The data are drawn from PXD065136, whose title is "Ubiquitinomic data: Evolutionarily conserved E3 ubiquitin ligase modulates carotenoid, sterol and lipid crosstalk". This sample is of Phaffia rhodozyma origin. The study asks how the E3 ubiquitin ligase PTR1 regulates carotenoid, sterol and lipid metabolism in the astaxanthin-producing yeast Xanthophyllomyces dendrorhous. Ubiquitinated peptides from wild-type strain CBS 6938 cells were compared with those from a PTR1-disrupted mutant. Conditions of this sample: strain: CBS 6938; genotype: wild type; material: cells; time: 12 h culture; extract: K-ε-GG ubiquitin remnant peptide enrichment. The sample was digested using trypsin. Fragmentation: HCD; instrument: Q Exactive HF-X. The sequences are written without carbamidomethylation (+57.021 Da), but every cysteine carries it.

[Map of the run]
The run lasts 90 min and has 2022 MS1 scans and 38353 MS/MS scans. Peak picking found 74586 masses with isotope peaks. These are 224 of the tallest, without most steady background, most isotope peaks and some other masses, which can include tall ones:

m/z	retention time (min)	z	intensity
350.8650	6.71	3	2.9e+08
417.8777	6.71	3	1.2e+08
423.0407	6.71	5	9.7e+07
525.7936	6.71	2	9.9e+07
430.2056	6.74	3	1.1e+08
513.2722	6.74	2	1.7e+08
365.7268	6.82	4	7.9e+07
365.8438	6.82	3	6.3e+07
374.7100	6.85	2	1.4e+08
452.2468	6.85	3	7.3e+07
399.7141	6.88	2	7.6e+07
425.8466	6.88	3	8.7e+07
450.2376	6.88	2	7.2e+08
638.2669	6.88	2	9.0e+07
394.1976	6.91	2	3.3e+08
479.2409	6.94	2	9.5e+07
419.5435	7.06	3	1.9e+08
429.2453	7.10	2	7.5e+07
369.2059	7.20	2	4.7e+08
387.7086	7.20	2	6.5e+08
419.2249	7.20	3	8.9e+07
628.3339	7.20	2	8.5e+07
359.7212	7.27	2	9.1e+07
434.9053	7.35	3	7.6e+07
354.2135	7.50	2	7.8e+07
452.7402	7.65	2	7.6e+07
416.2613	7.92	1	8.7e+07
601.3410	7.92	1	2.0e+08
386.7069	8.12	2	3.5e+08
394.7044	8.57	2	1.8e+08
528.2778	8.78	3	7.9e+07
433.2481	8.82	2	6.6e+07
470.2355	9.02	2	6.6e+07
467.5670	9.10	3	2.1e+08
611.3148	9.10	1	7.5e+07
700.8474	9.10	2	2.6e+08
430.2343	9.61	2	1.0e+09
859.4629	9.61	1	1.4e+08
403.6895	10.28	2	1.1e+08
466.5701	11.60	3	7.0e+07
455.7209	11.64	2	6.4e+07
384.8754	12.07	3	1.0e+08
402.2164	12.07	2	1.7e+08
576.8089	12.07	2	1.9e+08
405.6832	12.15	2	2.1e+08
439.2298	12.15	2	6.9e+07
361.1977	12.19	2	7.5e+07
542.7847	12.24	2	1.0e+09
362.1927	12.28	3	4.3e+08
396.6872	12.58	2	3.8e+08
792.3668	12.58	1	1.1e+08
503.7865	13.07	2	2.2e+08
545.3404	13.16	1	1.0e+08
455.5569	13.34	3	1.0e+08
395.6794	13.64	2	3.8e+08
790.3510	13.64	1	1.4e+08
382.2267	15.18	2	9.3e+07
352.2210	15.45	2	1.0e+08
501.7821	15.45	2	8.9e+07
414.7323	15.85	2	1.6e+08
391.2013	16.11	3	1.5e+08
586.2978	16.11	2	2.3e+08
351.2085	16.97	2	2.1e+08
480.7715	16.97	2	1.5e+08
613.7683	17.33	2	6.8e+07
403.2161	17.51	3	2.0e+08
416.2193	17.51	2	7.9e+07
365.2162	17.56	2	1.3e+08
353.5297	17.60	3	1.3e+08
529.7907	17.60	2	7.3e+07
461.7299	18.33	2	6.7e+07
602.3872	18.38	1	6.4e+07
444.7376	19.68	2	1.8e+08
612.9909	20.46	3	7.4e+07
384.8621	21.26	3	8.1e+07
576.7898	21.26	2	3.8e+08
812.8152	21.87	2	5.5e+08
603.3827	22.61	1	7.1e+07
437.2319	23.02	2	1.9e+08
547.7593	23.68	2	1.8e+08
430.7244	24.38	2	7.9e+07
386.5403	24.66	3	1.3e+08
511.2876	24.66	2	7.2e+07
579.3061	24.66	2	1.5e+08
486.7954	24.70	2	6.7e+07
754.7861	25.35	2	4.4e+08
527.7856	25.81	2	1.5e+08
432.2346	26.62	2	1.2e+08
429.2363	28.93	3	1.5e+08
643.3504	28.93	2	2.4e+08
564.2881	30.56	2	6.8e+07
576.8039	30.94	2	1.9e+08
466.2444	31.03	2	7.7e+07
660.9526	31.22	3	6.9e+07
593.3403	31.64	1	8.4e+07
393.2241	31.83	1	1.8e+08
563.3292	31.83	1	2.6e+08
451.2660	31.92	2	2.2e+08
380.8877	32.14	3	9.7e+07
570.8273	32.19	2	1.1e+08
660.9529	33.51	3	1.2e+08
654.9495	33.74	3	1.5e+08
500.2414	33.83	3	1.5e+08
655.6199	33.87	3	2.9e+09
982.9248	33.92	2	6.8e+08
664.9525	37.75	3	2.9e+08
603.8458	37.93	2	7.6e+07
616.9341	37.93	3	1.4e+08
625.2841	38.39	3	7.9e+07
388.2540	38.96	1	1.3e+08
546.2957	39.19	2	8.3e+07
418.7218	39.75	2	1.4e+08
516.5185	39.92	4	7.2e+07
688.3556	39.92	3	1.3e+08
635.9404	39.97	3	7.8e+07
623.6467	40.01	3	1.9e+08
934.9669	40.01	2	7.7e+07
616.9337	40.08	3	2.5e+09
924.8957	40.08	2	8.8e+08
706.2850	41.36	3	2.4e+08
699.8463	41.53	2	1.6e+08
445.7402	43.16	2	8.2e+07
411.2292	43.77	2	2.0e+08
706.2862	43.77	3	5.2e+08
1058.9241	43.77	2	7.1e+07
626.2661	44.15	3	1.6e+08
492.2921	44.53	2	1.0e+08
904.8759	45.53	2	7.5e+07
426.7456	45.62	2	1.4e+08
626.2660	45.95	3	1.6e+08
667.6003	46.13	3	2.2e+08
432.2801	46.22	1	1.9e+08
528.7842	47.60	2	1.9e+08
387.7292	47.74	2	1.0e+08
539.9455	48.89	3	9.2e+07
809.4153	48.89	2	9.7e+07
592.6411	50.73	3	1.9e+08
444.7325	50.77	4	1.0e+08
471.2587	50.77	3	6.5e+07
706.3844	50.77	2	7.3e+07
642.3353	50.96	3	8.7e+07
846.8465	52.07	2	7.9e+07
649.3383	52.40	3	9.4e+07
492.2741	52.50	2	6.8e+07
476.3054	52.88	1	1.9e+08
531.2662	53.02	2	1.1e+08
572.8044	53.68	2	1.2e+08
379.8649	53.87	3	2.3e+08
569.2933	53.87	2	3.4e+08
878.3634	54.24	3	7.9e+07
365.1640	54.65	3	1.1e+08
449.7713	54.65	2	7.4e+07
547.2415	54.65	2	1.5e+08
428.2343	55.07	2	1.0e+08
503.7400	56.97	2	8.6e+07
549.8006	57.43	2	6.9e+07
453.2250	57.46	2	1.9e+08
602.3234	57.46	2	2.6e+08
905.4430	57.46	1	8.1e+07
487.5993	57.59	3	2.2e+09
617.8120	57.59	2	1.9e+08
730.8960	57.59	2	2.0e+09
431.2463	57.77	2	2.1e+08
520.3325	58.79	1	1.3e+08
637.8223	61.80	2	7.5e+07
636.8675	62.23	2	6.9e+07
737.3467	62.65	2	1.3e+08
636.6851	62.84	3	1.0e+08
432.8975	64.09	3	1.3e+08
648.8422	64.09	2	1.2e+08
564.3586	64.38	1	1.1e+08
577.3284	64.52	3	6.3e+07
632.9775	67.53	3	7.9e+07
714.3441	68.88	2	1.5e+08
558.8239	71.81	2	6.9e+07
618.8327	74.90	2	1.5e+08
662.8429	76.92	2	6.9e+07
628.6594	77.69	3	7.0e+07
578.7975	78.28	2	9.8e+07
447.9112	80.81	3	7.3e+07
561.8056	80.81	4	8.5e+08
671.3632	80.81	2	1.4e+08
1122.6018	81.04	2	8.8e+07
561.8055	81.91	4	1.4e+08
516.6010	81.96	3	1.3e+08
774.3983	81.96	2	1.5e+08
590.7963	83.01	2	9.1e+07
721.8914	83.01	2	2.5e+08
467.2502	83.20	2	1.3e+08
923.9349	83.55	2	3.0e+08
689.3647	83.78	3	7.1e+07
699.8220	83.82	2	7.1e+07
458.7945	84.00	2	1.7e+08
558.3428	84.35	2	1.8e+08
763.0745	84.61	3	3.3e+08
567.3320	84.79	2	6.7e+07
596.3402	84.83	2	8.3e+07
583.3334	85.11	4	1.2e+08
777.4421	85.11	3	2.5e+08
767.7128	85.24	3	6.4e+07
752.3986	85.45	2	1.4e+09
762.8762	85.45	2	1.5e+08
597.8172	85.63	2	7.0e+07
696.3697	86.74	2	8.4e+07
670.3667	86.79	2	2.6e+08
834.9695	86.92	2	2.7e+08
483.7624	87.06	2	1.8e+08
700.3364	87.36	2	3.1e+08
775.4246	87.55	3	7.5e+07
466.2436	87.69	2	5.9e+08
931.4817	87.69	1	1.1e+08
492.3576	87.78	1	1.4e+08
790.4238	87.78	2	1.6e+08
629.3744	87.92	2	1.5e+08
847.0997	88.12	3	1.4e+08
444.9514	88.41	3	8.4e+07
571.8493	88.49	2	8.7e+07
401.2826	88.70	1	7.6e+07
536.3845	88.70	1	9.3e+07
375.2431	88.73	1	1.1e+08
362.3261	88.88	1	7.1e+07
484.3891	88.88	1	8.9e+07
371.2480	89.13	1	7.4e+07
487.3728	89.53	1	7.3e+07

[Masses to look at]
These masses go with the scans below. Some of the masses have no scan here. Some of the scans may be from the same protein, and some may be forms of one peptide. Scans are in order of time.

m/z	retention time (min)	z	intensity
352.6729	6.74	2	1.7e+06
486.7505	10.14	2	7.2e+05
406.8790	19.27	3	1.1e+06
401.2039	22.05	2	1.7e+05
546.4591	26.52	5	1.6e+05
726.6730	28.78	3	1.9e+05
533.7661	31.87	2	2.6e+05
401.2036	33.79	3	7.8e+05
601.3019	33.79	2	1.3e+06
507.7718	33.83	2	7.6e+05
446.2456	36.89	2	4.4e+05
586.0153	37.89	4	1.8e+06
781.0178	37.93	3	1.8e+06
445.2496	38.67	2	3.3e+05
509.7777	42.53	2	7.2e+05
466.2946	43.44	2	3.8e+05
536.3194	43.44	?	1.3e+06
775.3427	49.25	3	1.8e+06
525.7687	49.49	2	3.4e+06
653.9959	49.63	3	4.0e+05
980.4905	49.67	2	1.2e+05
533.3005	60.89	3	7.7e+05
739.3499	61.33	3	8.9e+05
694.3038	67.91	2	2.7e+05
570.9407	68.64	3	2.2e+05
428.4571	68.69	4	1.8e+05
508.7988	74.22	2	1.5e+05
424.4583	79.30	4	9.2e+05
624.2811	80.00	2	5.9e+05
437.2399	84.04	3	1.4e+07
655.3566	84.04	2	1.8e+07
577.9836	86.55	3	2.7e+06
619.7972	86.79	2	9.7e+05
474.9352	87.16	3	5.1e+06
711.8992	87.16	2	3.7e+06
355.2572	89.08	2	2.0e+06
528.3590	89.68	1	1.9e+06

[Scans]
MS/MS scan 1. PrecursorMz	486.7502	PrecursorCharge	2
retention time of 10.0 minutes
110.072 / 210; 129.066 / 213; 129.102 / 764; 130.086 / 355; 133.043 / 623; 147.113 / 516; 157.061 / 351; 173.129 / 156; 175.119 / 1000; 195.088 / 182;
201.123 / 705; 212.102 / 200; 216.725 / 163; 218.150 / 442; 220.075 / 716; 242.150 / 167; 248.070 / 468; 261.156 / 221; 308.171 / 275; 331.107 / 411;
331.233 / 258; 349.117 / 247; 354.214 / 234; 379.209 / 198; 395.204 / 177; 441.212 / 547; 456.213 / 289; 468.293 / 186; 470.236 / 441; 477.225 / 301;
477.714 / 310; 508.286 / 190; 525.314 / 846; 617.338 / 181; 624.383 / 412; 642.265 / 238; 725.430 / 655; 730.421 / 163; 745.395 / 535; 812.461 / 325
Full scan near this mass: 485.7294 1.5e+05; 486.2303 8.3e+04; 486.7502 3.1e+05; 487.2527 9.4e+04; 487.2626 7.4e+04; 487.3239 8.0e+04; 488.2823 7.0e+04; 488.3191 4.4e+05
Putative IDs:
* CSTVGHIAK (99%)
Annotation:
- 110.072: H immonium
- 129.102: y(1)-H2O+
- 130.086: y(1)-NH3+
- 133.043: a(1)+
- 147.113: y(1)+
- 195.088: internal GH
- 201.123: y(2)-NH3+
- 218.150: y(2)+
- 220.075: a(2)+
- 248.070: b(2)+
- 308.171: internal GHI
- 331.107: b(3)-H2O+
- 331.233: y(3)+
- 349.117: b(3)+
- 354.214: y(7)-H2O++
- 379.209: internal GHIA
- 395.204: internal TVGH
- 468.293: y(4)+
- 508.286: y(5)-NH3+
- 525.314: y(5)+
- 624.383: y(6)+
- 642.265: b(6)+
- 725.430: y(7)+
- 812.461: y(8)+

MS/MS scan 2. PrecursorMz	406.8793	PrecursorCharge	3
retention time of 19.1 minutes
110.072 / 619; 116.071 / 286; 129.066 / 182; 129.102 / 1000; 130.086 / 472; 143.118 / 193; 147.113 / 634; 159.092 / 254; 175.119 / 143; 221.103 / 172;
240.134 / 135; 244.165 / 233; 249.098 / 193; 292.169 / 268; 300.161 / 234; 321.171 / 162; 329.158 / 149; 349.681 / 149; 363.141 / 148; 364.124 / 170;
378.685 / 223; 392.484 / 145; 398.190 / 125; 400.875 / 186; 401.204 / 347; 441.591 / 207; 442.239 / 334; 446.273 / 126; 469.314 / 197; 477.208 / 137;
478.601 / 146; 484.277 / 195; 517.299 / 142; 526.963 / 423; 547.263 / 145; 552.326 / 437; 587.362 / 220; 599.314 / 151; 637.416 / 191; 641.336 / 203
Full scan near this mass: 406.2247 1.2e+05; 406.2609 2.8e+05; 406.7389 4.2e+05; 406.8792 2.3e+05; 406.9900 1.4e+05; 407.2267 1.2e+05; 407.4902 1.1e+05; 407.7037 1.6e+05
Putative IDs:
* QHDIAHELQK (60%)
Annotation:
- 110.072: H immonium
- 129.102: y(1)-H2O+
- 130.086: y(1)-NH3+
- 147.113: y(1)+
- 249.098: b(2)-NH3+
- 363.141: b(3)-H2O+
- 364.124: b(3)-NH3+
- 400.875: parent-H2O+++
- 401.204: parent-NH3+++
- 477.208: b(4)-NH3+
- 517.299: y(4)+
- 547.263: b(5)-H2O+

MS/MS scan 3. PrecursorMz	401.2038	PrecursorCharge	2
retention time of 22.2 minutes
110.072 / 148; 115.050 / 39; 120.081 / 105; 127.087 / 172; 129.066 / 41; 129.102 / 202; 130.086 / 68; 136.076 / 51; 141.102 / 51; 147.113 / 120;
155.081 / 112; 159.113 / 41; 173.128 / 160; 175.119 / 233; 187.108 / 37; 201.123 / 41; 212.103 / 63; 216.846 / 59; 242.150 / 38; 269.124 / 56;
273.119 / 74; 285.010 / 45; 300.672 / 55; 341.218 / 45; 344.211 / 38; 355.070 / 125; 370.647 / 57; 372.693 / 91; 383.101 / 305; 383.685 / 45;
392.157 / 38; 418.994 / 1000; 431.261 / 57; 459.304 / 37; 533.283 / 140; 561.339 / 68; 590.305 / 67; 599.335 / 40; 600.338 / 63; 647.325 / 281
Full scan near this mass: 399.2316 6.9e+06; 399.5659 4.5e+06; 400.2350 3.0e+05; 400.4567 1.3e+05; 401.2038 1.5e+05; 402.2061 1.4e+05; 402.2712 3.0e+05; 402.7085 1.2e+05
Putative IDs:
* GPGGPGGFR (99%)
Annotation:
- 120.081: F immonium
- 127.087: a(2)+
- 155.081: b(2)+
- 175.119: y(1)+
- 212.103: b(3)+
- 269.124: b(4)+
- 372.693: y(8)++
- 533.283: y(5)+
- 590.305: y(6)+
- 647.325: y(7)+

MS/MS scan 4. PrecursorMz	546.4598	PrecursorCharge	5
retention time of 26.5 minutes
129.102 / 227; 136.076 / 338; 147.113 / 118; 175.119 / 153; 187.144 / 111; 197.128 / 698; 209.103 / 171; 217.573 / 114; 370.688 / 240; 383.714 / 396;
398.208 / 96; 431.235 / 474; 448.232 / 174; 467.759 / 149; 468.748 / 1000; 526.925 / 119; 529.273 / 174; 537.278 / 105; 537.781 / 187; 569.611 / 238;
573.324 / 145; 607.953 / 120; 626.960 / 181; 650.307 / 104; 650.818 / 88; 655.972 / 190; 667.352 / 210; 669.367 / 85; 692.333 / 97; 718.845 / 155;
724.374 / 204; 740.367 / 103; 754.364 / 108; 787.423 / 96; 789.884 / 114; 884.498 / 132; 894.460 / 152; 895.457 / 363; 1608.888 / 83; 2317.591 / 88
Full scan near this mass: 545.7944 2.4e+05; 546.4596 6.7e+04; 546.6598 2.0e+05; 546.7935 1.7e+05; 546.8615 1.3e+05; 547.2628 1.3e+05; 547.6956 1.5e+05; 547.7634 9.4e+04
Putative IDs:
* SK(+114.04)QAYASGDGAAAHSLSEEGKEHQR (90%)
Annotation:
- 136.076: Y immonium
- 175.119: y(1)+
- 526.925: y(14)+++
- 529.273: b(4)+
- 569.611: y(16)+++
- 607.953: y(17)+++
- 626.960: y(18)+++
- 655.972: y(19)+++
- 692.333: b(5)+
- 718.845: y(12)++
- 754.364: y(13)++
- 789.884: y(14)++

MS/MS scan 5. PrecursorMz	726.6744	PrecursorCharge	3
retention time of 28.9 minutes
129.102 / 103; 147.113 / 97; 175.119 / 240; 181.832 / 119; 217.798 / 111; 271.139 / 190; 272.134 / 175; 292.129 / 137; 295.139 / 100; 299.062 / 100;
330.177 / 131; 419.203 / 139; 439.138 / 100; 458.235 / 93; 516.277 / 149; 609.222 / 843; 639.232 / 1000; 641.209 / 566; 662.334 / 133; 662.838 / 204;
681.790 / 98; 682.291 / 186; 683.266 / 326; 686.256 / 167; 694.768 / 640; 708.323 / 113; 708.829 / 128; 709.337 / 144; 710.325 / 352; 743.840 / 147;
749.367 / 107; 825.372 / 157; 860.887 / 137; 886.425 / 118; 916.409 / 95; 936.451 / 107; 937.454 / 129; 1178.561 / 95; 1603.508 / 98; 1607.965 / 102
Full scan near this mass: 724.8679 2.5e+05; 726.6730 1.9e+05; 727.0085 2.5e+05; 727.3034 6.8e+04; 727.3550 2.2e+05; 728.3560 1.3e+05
Putative IDs:
* SK(+114.04)QAYASGDGAAAHSLSEEGK (90%)
Annotation:
- 129.102: y(1)-H2O+
- 147.113: y(1)+
- 330.177: b(2)+
- 458.235: b(3)+
- 662.334: y(6)+
- 708.323: y(15)++
- 708.829: y(15)++ 13C
- 743.840: y(16)++
- 749.367: y(7)+
- 825.372: y(17)++
- 860.887: y(18)++
- 886.425: y(8)+
- 916.409: y(19)-NH3++

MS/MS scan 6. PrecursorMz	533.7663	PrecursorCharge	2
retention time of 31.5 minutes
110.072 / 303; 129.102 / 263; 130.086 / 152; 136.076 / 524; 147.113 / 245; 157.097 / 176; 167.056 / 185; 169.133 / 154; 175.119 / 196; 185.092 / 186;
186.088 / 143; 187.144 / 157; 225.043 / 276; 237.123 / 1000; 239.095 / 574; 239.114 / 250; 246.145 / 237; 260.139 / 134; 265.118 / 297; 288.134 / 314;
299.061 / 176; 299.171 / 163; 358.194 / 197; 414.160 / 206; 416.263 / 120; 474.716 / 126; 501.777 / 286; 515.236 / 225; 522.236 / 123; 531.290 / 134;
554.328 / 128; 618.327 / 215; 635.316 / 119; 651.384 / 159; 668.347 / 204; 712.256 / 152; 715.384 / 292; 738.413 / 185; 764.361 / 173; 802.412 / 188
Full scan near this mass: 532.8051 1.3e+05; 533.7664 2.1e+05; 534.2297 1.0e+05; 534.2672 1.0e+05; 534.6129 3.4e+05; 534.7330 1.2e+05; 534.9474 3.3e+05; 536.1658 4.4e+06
Putative IDs:
* TYSPPLNM(+15.99)K (98%)
Annotation:
- 129.102: y(1)-H2O+
- 130.086: y(1)-NH3+
- 136.076: Y immonium
- 147.113: y(1)+
- 237.123: a(2)+
- 265.118: b(2)+
- 358.194: y(6)++
- 554.328: y(5)-CH4SO+
- 618.327: y(5)+
- 651.384: y(6)-CH4SO+
- 715.384: y(6)+
- 738.413: y(7)-CH4SO+
- 802.412: y(7)+

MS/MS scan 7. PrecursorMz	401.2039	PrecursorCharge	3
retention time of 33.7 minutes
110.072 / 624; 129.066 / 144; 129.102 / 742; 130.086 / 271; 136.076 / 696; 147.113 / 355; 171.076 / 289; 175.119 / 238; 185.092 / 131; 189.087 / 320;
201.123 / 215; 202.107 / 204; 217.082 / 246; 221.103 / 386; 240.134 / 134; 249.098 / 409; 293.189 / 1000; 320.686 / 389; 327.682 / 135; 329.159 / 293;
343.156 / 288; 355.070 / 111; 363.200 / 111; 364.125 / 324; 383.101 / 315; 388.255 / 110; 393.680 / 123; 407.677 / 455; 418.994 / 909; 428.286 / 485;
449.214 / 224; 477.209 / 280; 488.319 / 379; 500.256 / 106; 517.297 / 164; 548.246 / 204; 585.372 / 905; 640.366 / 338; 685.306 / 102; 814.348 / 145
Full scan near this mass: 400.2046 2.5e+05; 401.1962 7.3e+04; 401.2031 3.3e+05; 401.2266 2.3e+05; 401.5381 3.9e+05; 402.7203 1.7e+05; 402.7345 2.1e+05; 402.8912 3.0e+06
Putative IDs:
* (-17.03)-QHDIAHELQK (99%)
Annotation:
- 110.072: H immonium
- 129.102: y(1)-H2O+
- 130.086: y(1)-NH3+
- 147.113: y(1)+
- 221.103: a(2)+
- 249.098: b(2)+
- 327.682: y(5)++
- 343.156: b(6)++
- 363.200: y(6)++
- 364.125: b(3)+
- 388.255: y(3)+
- 407.677: b(7)++
- 449.214: a(4)+
- 477.209: b(4)+
- 517.297: y(4)+
- 548.246: b(5)+
- 685.306: b(6)+
- 814.348: b(7)+

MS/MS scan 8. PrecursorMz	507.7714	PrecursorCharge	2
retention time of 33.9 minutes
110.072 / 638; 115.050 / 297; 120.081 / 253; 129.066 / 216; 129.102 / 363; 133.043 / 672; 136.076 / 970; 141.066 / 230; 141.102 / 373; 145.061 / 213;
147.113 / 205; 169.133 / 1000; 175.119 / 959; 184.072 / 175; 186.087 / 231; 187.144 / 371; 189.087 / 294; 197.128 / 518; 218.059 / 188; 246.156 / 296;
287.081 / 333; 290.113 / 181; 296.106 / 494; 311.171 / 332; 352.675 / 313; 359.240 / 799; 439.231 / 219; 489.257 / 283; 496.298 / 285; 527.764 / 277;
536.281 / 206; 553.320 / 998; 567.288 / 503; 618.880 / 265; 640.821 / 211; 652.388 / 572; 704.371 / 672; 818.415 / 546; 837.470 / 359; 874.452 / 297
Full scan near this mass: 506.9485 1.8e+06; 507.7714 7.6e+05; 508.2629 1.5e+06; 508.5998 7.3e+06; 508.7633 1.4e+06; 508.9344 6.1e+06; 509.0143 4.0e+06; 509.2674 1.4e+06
Putative IDs:
* PVNPAGFGQK (70%)
Annotation:
- 120.081: F immonium
- 129.102: y(1)-H2O+
- 147.113: y(1)+
- 169.133: a(2)+
- 197.128: b(2)+
- 311.171: b(3)+
- 536.281: b(6)+
- 704.371: y(7)+
- 818.415: y(8)+

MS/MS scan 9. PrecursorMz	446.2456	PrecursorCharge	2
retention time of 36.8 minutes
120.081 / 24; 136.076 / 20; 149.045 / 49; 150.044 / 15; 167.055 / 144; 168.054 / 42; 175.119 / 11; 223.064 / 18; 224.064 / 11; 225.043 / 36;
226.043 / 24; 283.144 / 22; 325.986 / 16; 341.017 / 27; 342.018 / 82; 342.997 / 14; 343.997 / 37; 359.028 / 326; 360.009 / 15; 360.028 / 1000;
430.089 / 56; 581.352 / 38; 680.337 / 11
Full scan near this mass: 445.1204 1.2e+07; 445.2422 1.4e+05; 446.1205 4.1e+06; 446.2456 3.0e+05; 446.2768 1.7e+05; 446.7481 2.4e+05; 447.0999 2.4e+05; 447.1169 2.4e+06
Putative IDs:
* FYGIVHR (40%)
Annotation:
- 120.081: F immonium
- 136.076: Y immonium
- 175.119: y(1)+
- 283.144: a(2)+
- 581.352: y(5)+

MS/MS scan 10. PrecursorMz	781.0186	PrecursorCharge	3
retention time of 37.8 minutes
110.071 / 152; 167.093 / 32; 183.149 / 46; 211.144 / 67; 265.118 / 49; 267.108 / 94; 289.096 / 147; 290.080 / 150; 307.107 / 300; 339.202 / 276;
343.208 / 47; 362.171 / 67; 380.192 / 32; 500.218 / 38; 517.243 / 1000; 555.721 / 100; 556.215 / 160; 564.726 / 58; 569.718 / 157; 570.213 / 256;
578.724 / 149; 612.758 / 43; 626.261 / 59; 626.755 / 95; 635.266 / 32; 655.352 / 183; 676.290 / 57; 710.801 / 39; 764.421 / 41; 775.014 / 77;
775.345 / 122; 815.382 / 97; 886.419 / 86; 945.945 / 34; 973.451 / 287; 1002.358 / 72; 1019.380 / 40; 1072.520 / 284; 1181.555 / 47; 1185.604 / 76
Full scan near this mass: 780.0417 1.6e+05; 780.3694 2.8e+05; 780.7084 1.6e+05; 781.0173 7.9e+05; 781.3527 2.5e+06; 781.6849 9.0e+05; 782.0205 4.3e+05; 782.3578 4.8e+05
Putative IDs:
* QCYHCGGVGHIVSACPSQPAR (90%)
Annotation:
- 110.071: H immonium
- 289.096: b(2)+
- 343.208: y(3)+
- 569.718: b(10)-H2O++
- 570.213: b(10)-NH3++
- 578.724: b(10)++
- 626.261: b(11)-H2O++
- 626.755: b(11)-NH3++
- 635.266: b(11)++
- 655.352: y(6)+
- 676.290: b(12)-NH3++
- 775.014: parent-H2O+++
- 775.345: parent-NH3+++
- 815.382: y(7)+
- 886.419: y(8)+
- 973.451: y(9)+
- 1002.358: b(9)-NH3+
- 1019.380: b(9)+
- 1072.520: y(10)+
- 1185.604: y(11)+

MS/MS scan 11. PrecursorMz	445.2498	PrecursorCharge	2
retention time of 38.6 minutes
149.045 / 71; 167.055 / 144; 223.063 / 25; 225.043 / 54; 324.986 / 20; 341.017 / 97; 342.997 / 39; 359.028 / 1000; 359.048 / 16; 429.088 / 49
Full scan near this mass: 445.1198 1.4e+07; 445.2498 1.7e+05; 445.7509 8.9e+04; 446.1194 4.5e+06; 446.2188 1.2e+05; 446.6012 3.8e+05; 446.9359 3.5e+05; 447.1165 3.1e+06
Putative IDs:
* TVQIAAMR (45%)
Annotation: nothing assigned

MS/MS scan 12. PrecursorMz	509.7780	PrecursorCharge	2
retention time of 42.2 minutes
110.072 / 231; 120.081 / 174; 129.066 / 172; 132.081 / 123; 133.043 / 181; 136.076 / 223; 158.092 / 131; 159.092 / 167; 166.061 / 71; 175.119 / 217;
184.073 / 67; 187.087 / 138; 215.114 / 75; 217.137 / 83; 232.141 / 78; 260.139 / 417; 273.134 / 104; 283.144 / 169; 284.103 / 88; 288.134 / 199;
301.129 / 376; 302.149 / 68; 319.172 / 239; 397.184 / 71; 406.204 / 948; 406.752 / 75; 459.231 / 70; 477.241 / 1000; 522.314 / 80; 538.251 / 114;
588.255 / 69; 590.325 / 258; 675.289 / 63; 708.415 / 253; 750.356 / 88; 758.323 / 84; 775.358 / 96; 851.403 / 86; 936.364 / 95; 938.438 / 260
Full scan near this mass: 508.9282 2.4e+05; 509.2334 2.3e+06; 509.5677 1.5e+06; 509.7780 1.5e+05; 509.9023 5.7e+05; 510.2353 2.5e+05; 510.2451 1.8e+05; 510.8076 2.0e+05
Putative IDs:
* FYSVIHPR (90%)
Annotation:
- 110.072: H immonium
- 120.081: F immonium
- 136.076: Y immonium
- 158.092: y(1)-NH3+
- 175.119: y(1)+
- 283.144: a(2)+
- 522.314: y(4)+
- 708.415: y(6)+

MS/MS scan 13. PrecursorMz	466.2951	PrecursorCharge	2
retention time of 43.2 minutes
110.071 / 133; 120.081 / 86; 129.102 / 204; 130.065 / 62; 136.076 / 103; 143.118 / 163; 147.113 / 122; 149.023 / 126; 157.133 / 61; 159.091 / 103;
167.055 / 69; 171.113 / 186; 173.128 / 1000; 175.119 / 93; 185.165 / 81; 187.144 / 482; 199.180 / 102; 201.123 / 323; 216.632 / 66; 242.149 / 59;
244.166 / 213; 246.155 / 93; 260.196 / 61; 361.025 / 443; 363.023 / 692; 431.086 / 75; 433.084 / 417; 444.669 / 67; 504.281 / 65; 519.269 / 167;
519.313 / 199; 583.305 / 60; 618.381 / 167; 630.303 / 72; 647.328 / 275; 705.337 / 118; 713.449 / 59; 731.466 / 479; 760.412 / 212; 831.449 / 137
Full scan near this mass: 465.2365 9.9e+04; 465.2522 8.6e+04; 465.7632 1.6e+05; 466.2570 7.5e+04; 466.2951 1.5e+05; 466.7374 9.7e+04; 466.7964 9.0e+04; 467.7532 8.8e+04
Putative IDs: no confident match

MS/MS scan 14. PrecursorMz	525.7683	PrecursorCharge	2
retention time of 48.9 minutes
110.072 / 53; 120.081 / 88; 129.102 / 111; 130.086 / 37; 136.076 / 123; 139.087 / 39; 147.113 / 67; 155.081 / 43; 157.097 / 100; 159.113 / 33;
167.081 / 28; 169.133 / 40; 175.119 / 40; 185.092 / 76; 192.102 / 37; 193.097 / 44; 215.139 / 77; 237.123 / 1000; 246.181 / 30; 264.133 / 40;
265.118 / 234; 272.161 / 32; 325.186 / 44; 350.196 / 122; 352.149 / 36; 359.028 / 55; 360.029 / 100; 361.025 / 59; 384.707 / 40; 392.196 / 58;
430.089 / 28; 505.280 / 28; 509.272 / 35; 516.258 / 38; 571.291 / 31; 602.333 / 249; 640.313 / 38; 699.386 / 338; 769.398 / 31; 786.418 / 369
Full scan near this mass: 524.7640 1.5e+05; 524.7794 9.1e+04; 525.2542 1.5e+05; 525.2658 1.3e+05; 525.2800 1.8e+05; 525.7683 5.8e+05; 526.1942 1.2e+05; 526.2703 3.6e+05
Against scan 6, this peptide measures about 16.00 Da lighter. Shared peaks include scan 6's b(2)+ and y(1)+. Moved by the same mass, divided by the ion's charge: that scan's y(5)+ to 602.333, y(6)+ to 699.386, y(6)++ to 350.196, y(7)+ to 786.418.
Putative IDs:
* TYSPPLNMK (99%)
Annotation:
- 129.102: y(1)-H2O+
- 130.086: y(1)-NH3+
- 136.076: Y immonium
- 147.113: y(1)+
- 157.097: internal SP-CO
- 167.081: internal SP-H2O
- 185.092: internal SP
- 237.123: a(2)+
- 265.118: b(2)+
- 325.186: internal PLN
- 350.196: y(6)++
- 352.149: b(3)+
- 384.707: y(7)-H2O++
- 392.196: y(3)+
- 505.280: y(4)+
- 602.333: y(5)+
- 699.386: y(6)+
- 769.398: y(7)-NH3+
- 786.418: y(7)+

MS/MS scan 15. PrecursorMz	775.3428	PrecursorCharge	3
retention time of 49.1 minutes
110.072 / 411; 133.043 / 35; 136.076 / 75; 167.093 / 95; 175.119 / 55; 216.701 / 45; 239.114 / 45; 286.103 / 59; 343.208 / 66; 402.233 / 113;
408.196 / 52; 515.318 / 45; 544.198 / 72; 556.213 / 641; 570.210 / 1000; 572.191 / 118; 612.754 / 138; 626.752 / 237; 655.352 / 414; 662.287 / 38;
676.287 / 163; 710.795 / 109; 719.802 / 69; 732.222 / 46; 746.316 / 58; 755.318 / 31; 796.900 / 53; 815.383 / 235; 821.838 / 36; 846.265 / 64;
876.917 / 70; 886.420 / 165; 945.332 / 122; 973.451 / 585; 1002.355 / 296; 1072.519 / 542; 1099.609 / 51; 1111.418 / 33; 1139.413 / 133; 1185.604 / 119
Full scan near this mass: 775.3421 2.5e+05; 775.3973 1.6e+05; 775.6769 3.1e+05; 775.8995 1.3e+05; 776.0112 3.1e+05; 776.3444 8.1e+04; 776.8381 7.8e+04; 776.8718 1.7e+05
Relative to scan 10, this peptide measures about 17.03 Da lighter. The peaks in common include that scan's y(3)+, y(6)+, y(7)+, y(8)+, y(9)+, y(10)+ and y(11)+. Shifted by that mass, divided by the ion's charge: that scan's b(9)+ to 1002.355, b(10)++ to 570.210, b(11)++ to 626.752.
Putative IDs:
* (-17.03)-QCYHCGGVGHIVSACPSQPAR (99%)
Annotation:
- 110.072: H immonium
- 133.043: C(cam) immonium
- 136.076: Y immonium
- 175.119: y(1)+
- 343.208: y(3)+
- 408.196: y(7)++
- 544.198: a(4)+
- 570.210: b(10)++
- 572.191: b(4)+
- 626.752: b(11)++
- 655.352: y(6)+
- 676.287: b(12)++
- 710.795: b(13)-H2O++
- 719.802: b(13)++
- 732.222: b(5)+
- 746.316: b(14)-H2O++
- 755.318: b(14)++
- 796.900: y(16)++
- 815.383: y(7)+
- 846.265: b(7)+
- 876.917: y(17)++
- 886.420: y(8)+
- 945.332: b(8)+
- 973.451: y(9)+
- 1002.355: b(9)+
- 1072.519: y(10)+
- 1111.418: a(10)+
- 1139.413: b(10)+
- 1185.604: y(11)+

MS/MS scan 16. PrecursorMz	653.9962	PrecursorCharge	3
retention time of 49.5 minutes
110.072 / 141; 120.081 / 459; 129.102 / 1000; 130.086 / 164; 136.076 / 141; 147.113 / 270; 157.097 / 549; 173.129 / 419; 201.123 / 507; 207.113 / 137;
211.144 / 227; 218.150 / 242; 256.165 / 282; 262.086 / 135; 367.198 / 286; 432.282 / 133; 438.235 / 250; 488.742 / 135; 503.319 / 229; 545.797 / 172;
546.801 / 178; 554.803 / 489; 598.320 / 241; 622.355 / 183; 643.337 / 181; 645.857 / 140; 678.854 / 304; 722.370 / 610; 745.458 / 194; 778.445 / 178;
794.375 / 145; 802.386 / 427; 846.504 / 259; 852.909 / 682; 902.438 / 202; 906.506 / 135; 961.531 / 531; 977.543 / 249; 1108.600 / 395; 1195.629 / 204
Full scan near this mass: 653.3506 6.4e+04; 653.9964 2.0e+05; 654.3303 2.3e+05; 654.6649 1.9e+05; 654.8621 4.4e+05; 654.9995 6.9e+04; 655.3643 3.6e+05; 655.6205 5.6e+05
Putative IDs:
* GVVTCSAGNHAQGVALAGYK (99%)
Annotation:
- 110.072: H immonium
- 129.102: a(2)+
- 130.086: y(1)-NH3+
- 136.076: Y immonium
- 147.113: y(1)+
- 157.097: b(2)+
- 173.129: internal VT-CO
- 201.123: internal VT
- 256.165: b(3)+
- 262.086: internal TC
- 367.198: y(3)+
- 438.235: y(4)+
- 622.355: y(6)+
- 643.337: y(13)++
- 678.854: y(14)++
- 722.370: y(15)++
- 778.445: y(8)+
- 802.386: y(16)++
- 852.909: y(17)++
- 902.438: y(18)++
- 906.506: y(9)+
- 977.543: y(10)+

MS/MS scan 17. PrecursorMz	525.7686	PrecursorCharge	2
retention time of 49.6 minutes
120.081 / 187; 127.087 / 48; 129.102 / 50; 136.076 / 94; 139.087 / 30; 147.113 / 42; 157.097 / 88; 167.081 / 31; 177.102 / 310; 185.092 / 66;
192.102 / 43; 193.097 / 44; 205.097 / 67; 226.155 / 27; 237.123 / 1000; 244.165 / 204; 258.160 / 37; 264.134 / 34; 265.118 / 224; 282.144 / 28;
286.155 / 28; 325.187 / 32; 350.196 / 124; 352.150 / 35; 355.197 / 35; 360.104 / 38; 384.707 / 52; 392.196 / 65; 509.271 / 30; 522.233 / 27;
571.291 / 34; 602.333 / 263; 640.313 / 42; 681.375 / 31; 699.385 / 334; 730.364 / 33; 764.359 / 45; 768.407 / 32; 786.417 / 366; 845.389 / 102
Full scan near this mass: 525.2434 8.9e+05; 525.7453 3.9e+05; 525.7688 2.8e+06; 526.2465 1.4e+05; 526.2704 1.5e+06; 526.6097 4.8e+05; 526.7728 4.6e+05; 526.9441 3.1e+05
Same precursor as scan 14. Recurring here: that scan's b(2)+, b(3)+, y(1)+, y(3)+, y(5)+, y(6)+, y(6)++ and y(7)+.
Putative IDs:
* TYSPPLNMK (99%)
Annotation:
- 129.102: y(1)-H2O+
- 136.076: Y immonium
- 147.113: y(1)+
- 157.097: internal SP-CO
- 167.081: internal SP-H2O
- 185.092: internal SP
- 237.123: a(2)+
- 264.134: internal SPP-H2O
- 265.118: b(2)+
- 282.144: internal SPP
- 325.187: internal PLN
- 350.196: y(6)++
- 352.150: b(3)+
- 384.707: y(7)-H2O++
- 392.196: y(3)+
- 602.333: y(5)+
- 699.385: y(6)+
- 768.407: y(7)-H2O+
- 786.417: y(7)+

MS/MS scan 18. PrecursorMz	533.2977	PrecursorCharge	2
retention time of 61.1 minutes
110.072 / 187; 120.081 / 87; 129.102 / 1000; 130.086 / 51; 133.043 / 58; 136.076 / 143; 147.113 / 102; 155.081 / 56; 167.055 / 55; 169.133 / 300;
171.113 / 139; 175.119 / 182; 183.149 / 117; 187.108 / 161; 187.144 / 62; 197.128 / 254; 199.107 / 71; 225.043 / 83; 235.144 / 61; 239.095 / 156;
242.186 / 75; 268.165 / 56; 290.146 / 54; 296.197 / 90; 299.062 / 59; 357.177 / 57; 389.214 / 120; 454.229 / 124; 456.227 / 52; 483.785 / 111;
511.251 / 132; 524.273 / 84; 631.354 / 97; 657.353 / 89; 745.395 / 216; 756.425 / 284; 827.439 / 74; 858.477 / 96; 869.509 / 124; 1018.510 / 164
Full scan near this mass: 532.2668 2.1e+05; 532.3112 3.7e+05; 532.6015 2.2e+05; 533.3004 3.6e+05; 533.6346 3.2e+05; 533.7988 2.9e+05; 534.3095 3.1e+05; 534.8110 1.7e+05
Putative IDs: not identified

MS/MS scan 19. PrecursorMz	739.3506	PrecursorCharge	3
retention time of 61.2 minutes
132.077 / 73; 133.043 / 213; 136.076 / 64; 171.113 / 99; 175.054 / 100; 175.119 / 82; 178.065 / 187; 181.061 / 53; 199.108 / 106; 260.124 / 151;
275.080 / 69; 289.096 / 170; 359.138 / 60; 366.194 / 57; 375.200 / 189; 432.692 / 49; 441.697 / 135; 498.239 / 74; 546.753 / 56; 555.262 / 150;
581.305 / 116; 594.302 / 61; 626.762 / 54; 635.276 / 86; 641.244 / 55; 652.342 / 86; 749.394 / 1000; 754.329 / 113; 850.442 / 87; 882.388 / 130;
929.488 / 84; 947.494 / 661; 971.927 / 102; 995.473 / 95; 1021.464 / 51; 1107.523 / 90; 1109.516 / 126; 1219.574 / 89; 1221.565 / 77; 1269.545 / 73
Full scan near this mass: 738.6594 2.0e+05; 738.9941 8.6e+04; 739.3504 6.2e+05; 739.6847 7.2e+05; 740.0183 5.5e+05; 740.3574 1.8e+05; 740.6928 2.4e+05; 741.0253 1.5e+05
Putative IDs:
* CQGTGHLQINCPTPATSFAR (99%)
Annotation:
- 133.043: a(1)+
- 171.113: internal PT-CO
- 175.119: y(1)+
- 199.108: internal PT
- 260.124: internal ATS
- 275.080: internal NC
- 289.096: b(2)+
- 359.138: internal CPT
- 366.194: y(7)-H2O++
- 375.200: y(7)++
- 432.692: b(8)-H2O++
- 441.697: b(8)++
- 498.239: b(9)++
- 546.753: b(10)-NH3++
- 555.262: b(10)++
- 581.305: y(5)+
- 626.762: b(11)-NH3++
- 635.276: b(11)++
- 641.244: b(6)+
- 652.342: y(6)+
- 749.394: y(7)+
- 754.329: b(7)+
- 850.442: y(8)+
- 882.388: b(8)+
- 929.488: y(9)-H2O+
- 947.494: y(9)+
- 995.473: b(9)+
- 1021.464: b(19)++
- 1107.523: y(10)+
- 1109.516: b(10)+
- 1221.565: y(11)+
- 1269.545: b(11)+

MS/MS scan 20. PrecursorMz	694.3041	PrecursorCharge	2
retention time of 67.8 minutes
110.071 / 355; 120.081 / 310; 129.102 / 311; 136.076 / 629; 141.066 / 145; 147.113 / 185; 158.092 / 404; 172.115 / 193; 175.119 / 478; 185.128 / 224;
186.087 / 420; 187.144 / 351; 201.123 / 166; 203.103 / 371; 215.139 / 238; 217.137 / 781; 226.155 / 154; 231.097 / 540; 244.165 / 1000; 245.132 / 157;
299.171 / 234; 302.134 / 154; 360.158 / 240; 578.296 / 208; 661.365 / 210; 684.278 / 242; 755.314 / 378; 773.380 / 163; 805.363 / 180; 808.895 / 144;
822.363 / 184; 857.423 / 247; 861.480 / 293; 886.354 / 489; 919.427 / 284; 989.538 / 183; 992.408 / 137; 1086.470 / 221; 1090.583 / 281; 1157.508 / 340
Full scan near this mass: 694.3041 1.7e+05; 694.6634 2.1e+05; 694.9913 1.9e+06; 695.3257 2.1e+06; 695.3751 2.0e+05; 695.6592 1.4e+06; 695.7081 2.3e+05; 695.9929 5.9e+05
Putative IDs:
* TEASLMASCFDR (99%)
Annotation:
- 120.081: F immonium
- 158.092: y(1)-NH3+
- 175.119: y(1)+
- 203.103: a(2)+
- 231.097: b(2)+
- 302.134: b(3)+
- 684.278: y(5)+
- 755.314: y(6)+
- 886.354: y(7)+
- 1086.470: y(9)+
- 1157.508: y(10)+
Looks chimeric with: IAITQSISGTGALR, 2+, precursor 694.40. Ions: b(2)+ 185.128, y(7)+ 661.365, y(9)+ 861.480, y(10)+ 989.538, y(11)+ 1090.583

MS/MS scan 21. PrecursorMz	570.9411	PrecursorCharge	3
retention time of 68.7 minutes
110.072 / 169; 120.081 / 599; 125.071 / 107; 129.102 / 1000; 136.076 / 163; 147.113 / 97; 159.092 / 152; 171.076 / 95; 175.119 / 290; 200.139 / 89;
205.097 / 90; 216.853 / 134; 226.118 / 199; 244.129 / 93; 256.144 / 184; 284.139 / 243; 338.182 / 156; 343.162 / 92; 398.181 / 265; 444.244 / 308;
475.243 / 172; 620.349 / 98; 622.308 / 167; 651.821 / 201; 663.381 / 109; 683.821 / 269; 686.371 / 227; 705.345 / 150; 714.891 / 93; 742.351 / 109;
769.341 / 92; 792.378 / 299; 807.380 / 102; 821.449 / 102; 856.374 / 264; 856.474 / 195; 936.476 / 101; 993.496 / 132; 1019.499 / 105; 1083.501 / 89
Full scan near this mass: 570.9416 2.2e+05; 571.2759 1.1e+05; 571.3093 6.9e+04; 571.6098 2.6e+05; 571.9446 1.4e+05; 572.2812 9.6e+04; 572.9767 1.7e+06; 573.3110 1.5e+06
Putative IDs:
* TDKPWNISM(+15.99)FHYR (99%)
Annotation:
- 110.072: H immonium
- 120.081: F immonium
- 136.076: Y immonium
- 159.092: W immonium
- 175.119: y(1)+
- 338.182: y(2)+
- 398.181: internal PWN
- 475.243: y(3)+
- 622.308: y(4)+
- 651.821: y(10)-CH4SO++
- 683.821: y(10)++
- 705.345: y(5)-CH4SO+
- 742.351: b(6)+
- 769.341: y(5)+
- 792.378: y(6)-CH4SO+
- 856.374: y(6)+
- 1019.499: y(8)-CH4SO+
- 1083.501: y(8)+

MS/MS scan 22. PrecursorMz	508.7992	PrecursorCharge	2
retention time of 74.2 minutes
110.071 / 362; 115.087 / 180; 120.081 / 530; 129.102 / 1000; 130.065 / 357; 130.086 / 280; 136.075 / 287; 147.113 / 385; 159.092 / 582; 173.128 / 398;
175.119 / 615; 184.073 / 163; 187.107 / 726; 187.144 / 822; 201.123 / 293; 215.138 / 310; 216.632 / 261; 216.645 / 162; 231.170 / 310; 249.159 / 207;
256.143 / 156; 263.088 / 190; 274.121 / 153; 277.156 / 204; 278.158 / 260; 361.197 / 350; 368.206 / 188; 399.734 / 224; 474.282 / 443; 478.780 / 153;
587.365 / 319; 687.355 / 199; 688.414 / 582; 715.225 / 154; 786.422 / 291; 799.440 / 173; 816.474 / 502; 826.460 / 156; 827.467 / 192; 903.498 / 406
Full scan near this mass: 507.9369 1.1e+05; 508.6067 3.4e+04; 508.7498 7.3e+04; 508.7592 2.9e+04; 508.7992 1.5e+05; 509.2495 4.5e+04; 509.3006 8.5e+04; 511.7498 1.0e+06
Putative IDs:
* LSQTLLWR (99%)
Annotation:
- 159.092: W immonium
- 173.128: a(2)+
- 175.119: y(1)+
- 201.123: b(2)+
- 361.197: y(2)+
- 399.734: y(6)-H2O++
- 474.282: y(3)+
- 587.365: y(4)+
- 688.414: y(5)+
- 799.440: y(6)-NH3+
- 816.474: y(6)+
- 903.498: y(7)+

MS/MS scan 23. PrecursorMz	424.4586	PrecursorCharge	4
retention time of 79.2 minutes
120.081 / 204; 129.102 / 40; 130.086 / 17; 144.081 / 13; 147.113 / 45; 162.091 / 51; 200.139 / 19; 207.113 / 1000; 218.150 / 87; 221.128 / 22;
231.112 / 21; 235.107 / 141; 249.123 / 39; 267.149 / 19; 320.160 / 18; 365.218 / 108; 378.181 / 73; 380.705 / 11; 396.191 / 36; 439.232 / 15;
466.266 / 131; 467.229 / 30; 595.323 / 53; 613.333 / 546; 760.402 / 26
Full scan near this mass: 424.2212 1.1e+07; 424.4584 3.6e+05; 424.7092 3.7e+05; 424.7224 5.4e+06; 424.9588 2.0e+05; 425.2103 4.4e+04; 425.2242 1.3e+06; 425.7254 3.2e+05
Putative IDs:
* TDKPWNISMFHYR (60%)
Annotation:
- 120.081: F immonium
Looks chimeric with: SFFTFAK, 2+, precursor 424.22. Ions: y(1)+ 147.113, y(2)+ 218.150, b(2)+ 235.107, y(3)+ 365.218, y(4)+ 466.266, y(5)+ 613.333, y(6)+ 760.402

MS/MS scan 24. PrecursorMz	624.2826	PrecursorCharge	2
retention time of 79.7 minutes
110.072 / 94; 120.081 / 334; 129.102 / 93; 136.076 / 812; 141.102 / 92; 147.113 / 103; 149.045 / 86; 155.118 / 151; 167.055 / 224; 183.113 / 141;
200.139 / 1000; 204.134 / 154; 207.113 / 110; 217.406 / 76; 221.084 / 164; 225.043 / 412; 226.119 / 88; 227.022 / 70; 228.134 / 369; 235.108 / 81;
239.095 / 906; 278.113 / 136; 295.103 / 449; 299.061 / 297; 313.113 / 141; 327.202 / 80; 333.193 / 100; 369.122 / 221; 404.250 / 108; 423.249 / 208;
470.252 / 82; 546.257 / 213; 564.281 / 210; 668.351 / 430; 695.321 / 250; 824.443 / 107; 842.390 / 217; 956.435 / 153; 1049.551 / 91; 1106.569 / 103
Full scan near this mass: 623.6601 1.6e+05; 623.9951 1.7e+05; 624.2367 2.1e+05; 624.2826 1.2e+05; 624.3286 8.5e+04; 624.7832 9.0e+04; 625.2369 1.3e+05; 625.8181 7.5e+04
Putative IDs:
* GAYNFMCSLGK (99%)
Annotation:
- 120.081: F immonium
- 129.102: y(1)-H2O+
- 136.076: Y immonium
- 147.113: y(1)+
- 204.134: y(2)+
- 404.250: y(4)+
- 564.281: y(5)+
- 695.321: y(6)+
- 842.390: y(7)+
- 956.435: y(8)+
Looks chimeric with: NIVSFTTGPQGVPTHWK, 3+, precursor 623.66. Ions: b(2)+ 228.134, b(3)+ 327.202, y(2)+ 333.193, y(3)+ 470.252, y(5)+ 668.351, y(7)+ 824.443, y(9)+ 1049.551, y(10)+ 1106.569

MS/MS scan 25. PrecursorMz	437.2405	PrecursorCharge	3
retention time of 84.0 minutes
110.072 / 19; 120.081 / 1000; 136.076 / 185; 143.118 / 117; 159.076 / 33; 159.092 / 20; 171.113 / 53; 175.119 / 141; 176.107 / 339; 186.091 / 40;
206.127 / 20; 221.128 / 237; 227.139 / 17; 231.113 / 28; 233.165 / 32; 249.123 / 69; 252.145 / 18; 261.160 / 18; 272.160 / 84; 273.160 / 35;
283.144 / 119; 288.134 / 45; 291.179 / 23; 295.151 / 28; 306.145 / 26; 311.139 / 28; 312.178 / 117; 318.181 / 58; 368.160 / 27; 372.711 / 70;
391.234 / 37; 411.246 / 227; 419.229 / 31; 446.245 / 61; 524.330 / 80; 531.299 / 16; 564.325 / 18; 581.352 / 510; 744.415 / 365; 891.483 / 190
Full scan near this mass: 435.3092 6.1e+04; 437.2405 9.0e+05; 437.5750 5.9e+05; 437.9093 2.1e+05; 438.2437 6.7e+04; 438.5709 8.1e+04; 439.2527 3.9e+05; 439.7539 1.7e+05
Putative IDs:
* FTGLFYGIVHR (99%)
Annotation:
- 110.072: H immonium
- 120.081: F immonium
- 136.076: Y immonium
- 143.118: internal GL-CO
- 159.076: internal TG
- 171.113: internal GL
- 175.119: y(1)+
- 206.127: y(3)++
- 221.128: a(2)+
- 231.113: b(2)-H2O+
- 233.165: internal LF-CO
- 249.123: b(2)+
- 261.160: internal LF
- 272.160: internal TGL
- 283.144: internal FY-CO
- 288.134: b(3)-H2O+
- 291.179: y(5)++
- 295.151: y(2)-NH3+
- 306.145: b(3)+
- 311.139: internal FY
- 312.178: y(2)+
- 318.181: internal GLF
- 368.160: internal FYG
- 372.711: y(6)++
- 391.234: a(4)+
- 411.246: y(3)+
- 419.229: b(4)+
- 446.245: y(7)++
- 524.330: y(4)+
- 531.299: y(9)++
- 564.325: y(5)-NH3+
- 581.352: y(5)+
- 744.415: y(6)+
- 891.483: y(7)+

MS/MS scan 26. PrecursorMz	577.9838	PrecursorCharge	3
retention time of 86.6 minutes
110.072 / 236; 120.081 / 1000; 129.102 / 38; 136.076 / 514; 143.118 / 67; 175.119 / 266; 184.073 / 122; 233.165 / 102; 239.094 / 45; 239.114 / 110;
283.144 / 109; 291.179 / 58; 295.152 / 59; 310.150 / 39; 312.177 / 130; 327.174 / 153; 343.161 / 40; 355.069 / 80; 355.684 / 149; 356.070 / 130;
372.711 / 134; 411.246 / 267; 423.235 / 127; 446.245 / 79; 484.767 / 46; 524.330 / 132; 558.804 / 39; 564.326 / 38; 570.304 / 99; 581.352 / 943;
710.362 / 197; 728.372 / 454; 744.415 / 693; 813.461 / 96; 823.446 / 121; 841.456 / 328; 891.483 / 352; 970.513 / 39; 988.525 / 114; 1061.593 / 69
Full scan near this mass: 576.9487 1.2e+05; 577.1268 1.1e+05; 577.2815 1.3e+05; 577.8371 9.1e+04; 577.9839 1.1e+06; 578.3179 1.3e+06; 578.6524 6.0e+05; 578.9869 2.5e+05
Relative to scan 25, this peptide measures about 422.23 Da heavier. Recurring here: scan 25's y(3)+, y(4)+, y(5)+, y(5)++, y(6)+, y(6)++, y(7)+ and y(7)++. Moved by the same mass: scan 25's b(3)+ to 728.372 (b(7)+ here), b(4)+ to 841.456 (b(8)+ here).
Putative IDs:
* HTALFTGLFYGIVHR (99%)
Annotation:
- 110.072: H immonium
- 120.081: F immonium
- 136.076: Y immonium
- 175.119: y(1)+
- 239.114: b(2)+
- 291.179: y(5)++
- 295.152: y(2)-NH3+
- 310.150: b(3)+
- 312.177: y(2)+
- 327.174: b(6)-H2O++
- 355.684: b(7)-H2O++
- 372.711: y(6)++
- 411.246: y(3)+
- 423.235: b(4)+
- 446.245: y(7)++
- 524.330: y(4)+
- 564.326: y(5)-NH3+
- 570.304: b(5)+
- 581.352: y(5)+
- 710.362: b(7)-H2O+
- 728.372: b(7)+
- 744.415: y(6)+
- 813.461: a(8)+
- 823.446: b(8)-H2O+
- 841.456: b(8)+
- 891.483: y(7)+
- 970.513: b(9)-H2O+
- 988.525: b(9)+
- 1061.593: y(9)+

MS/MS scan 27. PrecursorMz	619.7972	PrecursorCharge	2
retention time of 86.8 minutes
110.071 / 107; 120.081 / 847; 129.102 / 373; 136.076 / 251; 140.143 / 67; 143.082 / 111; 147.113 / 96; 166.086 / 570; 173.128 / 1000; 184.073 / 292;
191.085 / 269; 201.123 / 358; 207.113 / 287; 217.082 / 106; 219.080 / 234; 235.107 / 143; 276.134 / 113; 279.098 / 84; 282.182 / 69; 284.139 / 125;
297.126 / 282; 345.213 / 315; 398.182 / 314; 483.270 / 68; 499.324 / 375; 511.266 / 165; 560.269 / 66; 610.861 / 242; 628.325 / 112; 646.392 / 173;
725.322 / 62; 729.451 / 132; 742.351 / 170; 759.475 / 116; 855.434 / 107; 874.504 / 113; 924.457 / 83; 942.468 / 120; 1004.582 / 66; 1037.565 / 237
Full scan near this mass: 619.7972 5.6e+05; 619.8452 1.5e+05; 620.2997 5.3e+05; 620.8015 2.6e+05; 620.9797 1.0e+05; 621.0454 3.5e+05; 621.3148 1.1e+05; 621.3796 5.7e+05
Putative IDs:
* TDKPWNISMF (99%)
Annotation:
- 120.081: F immonium
- 166.086: y(1)+
- 217.082: b(2)+
- 297.126: y(2)+
- 398.182: internal PWN
- 511.266: internal PWNI
- 560.269: y(9)-H2O++
- 725.322: b(6)-NH3+
- 742.351: b(6)+
- 855.434: b(7)+
- 924.457: b(8)-H2O+
- 942.468: b(8)+

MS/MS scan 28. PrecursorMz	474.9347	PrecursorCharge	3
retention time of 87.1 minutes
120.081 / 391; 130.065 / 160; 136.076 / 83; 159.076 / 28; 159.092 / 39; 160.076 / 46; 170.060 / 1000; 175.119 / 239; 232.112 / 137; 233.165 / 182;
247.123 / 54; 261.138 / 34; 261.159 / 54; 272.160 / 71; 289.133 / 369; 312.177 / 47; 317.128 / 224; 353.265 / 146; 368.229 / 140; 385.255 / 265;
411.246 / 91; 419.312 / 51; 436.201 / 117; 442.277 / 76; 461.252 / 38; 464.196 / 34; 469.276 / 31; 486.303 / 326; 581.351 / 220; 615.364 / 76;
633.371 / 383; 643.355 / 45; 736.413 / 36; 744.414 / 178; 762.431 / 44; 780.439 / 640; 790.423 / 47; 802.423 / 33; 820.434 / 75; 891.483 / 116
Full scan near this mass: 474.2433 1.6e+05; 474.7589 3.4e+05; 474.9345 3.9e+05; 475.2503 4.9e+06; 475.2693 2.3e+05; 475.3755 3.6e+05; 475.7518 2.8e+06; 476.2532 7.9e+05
Relative to scan 25, this peptide measures about 113.08 Da heavier. Shared peaks include scan 25's y(1)+, y(2)+, y(3)+, y(5)+, y(6)+ and y(7)+.
Putative IDs:
* LFTGLFYGIVHR (99%)
Annotation:
- 120.081: F immonium
- 136.076: Y immonium
- 175.119: y(1)+
- 233.165: a(2)+
- 261.159: b(2)+
- 272.160: internal TGL
- 312.177: y(2)+
- 411.246: y(3)+
- 581.351: y(5)+
- 744.414: y(6)+
- 891.483: y(7)+

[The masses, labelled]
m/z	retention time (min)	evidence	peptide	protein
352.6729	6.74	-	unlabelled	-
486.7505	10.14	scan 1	CSTVGHIAK	E3 ubiquitin ligase interacting with arginine methyltransferase (A0A0F7SLA5)
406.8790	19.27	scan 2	QHDIAHELQK (uncertain)	ATP synthase F(0) complex subunit e, mitochondrial (A0A0F7SNT5), if the peptide is right
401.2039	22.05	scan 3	GPGGPGGFR	E3 ubiquitin ligase interacting with arginine methyltransferase (A0A0F7SLA5)
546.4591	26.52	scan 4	SK(+114.04)QAYASGDGAAAHSLSEEGKEHQR	Serine/threonine-protein phosphatase (A0A0F7SNA6)
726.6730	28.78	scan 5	SK(+114.04)QAYASGDGAAAHSLSEEGK	Serine/threonine-protein phosphatase (A0A0F7SNA6)
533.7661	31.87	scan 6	TYSPPLNM(+15.99)K	Threonine dehydratase (A0A0F7SN58)
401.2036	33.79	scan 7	(-17.03)-QHDIAHELQK	ATP synthase F(0) complex subunit e, mitochondrial (A0A0F7SNT5)
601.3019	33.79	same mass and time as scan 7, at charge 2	(-17.03)-QHDIAHELQK	ATP synthase F(0) complex subunit e, mitochondrial (A0A0F7SNT5)
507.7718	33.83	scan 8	PVNPAGFGQK (uncertain)	E3 ubiquitin ligase interacting with arginine methyltransferase (A0A0F7SLA5), if the peptide is right
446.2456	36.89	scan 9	FYGIVHR (only a guess)	ATP synthase F(0) complex subunit e, mitochondrial (A0A0F7SNT5), if the peptide is right
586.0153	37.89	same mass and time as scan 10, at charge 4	QCYHCGGVGHIVSACPSQPAR	E3 ubiquitin ligase interacting with arginine methyltransferase (A0A0F7SLA5)
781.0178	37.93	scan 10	QCYHCGGVGHIVSACPSQPAR	E3 ubiquitin ligase interacting with arginine methyltransferase (A0A0F7SLA5)
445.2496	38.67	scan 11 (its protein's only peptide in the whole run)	TVQIAAMR (only a guess)	Glucose oxidase (A0A0F7ST12), if the peptide is right (rests on one peptide)
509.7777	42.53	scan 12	FYSVIHPR	Threonine dehydratase (A0A0F7SN58)
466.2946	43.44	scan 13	unlabelled	-
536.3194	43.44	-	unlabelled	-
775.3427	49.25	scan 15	(-17.03)-QCYHCGGVGHIVSACPSQPAR	E3 ubiquitin ligase interacting with arginine methyltransferase (A0A0F7SLA5)
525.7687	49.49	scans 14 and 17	TYSPPLNMK	Threonine dehydratase (A0A0F7SN58)
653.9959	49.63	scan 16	GVVTCSAGNHAQGVALAGYK	Threonine dehydratase (A0A0F7SN58)
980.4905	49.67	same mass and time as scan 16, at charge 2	GVVTCSAGNHAQGVALAGYK	Threonine dehydratase (A0A0F7SN58)
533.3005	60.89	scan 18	unlabelled	-
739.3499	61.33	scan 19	CQGTGHLQINCPTPATSFAR	E3 ubiquitin ligase interacting with arginine methyltransferase (A0A0F7SLA5)
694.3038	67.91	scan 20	TEASLMASCFDR	Serine/threonine-protein phosphatase (A0A0F7SNA6)
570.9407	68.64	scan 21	TDKPWNISM(+15.99)FHYR	Threonine dehydratase (A0A0F7SN58)
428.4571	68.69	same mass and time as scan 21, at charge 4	TDKPWNISM(+15.99)FHYR	Threonine dehydratase (A0A0F7SN58)
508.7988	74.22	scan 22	LSQTLLWR	Phosphatidylinositol transfer protein PDR16 and related proteins (A0A0F7SXL7)
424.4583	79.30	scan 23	TDKPWNISMFHYR (uncertain)	Threonine dehydratase (A0A0F7SN58), if the peptide is right
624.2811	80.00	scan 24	GAYNFMCSLGK	Threonine dehydratase (A0A0F7SN58)
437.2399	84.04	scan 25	FTGLFYGIVHR	ATP synthase F(0) complex subunit e, mitochondrial (A0A0F7SNT5)
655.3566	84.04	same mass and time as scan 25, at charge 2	FTGLFYGIVHR	ATP synthase F(0) complex subunit e, mitochondrial (A0A0F7SNT5)
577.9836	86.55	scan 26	HTALFTGLFYGIVHR	ATP synthase F(0) complex subunit e, mitochondrial (A0A0F7SNT5)
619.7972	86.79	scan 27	TDKPWNISMF	Threonine dehydratase (A0A0F7SN58)
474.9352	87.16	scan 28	LFTGLFYGIVHR	ATP synthase F(0) complex subunit e, mitochondrial (A0A0F7SNT5)
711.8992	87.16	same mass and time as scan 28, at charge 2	LFTGLFYGIVHR	ATP synthase F(0) complex subunit e, mitochondrial (A0A0F7SNT5)
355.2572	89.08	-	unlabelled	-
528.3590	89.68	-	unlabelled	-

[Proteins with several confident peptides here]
- Scans 1, 3, 10, 15 and 19: 4 peptides of E3 ubiquitin ligase interacting with arginine methyltransferase (A0A0F7SLA5, Phaffia rhodozyma). These scans cover residues 52-81, 120-139 and 147-155 of its 189 residues. Scan 8 may belong here too.
- Scans 4, 5 and 20: 3 peptides of Serine/threonine-protein phosphatase (A0A0F7SNA6, Phaffia rhodozyma). These scans cover residues 117-153 of its 584 residues.
- Scans 6, 12, 14, 16, 17, 21, 24 and 27: 6 peptides of Threonine dehydratase (A0A0F7SN58, Phaffia rhodozyma). These scans cover residues 66-74, 109-119, 125-144, 405-412 and 522-534 of its 583 residues. Scan 23 may belong here too.
- Scans 7, 25, 26 and 28: 4 peptides of ATP synthase F(0) complex subunit e, mitochondrial (A0A0F7SNT5, Phaffia rhodozyma). These scans cover residues 11-25 and 31-40 of its 95 residues. Scans 2 and 9 may belong here too.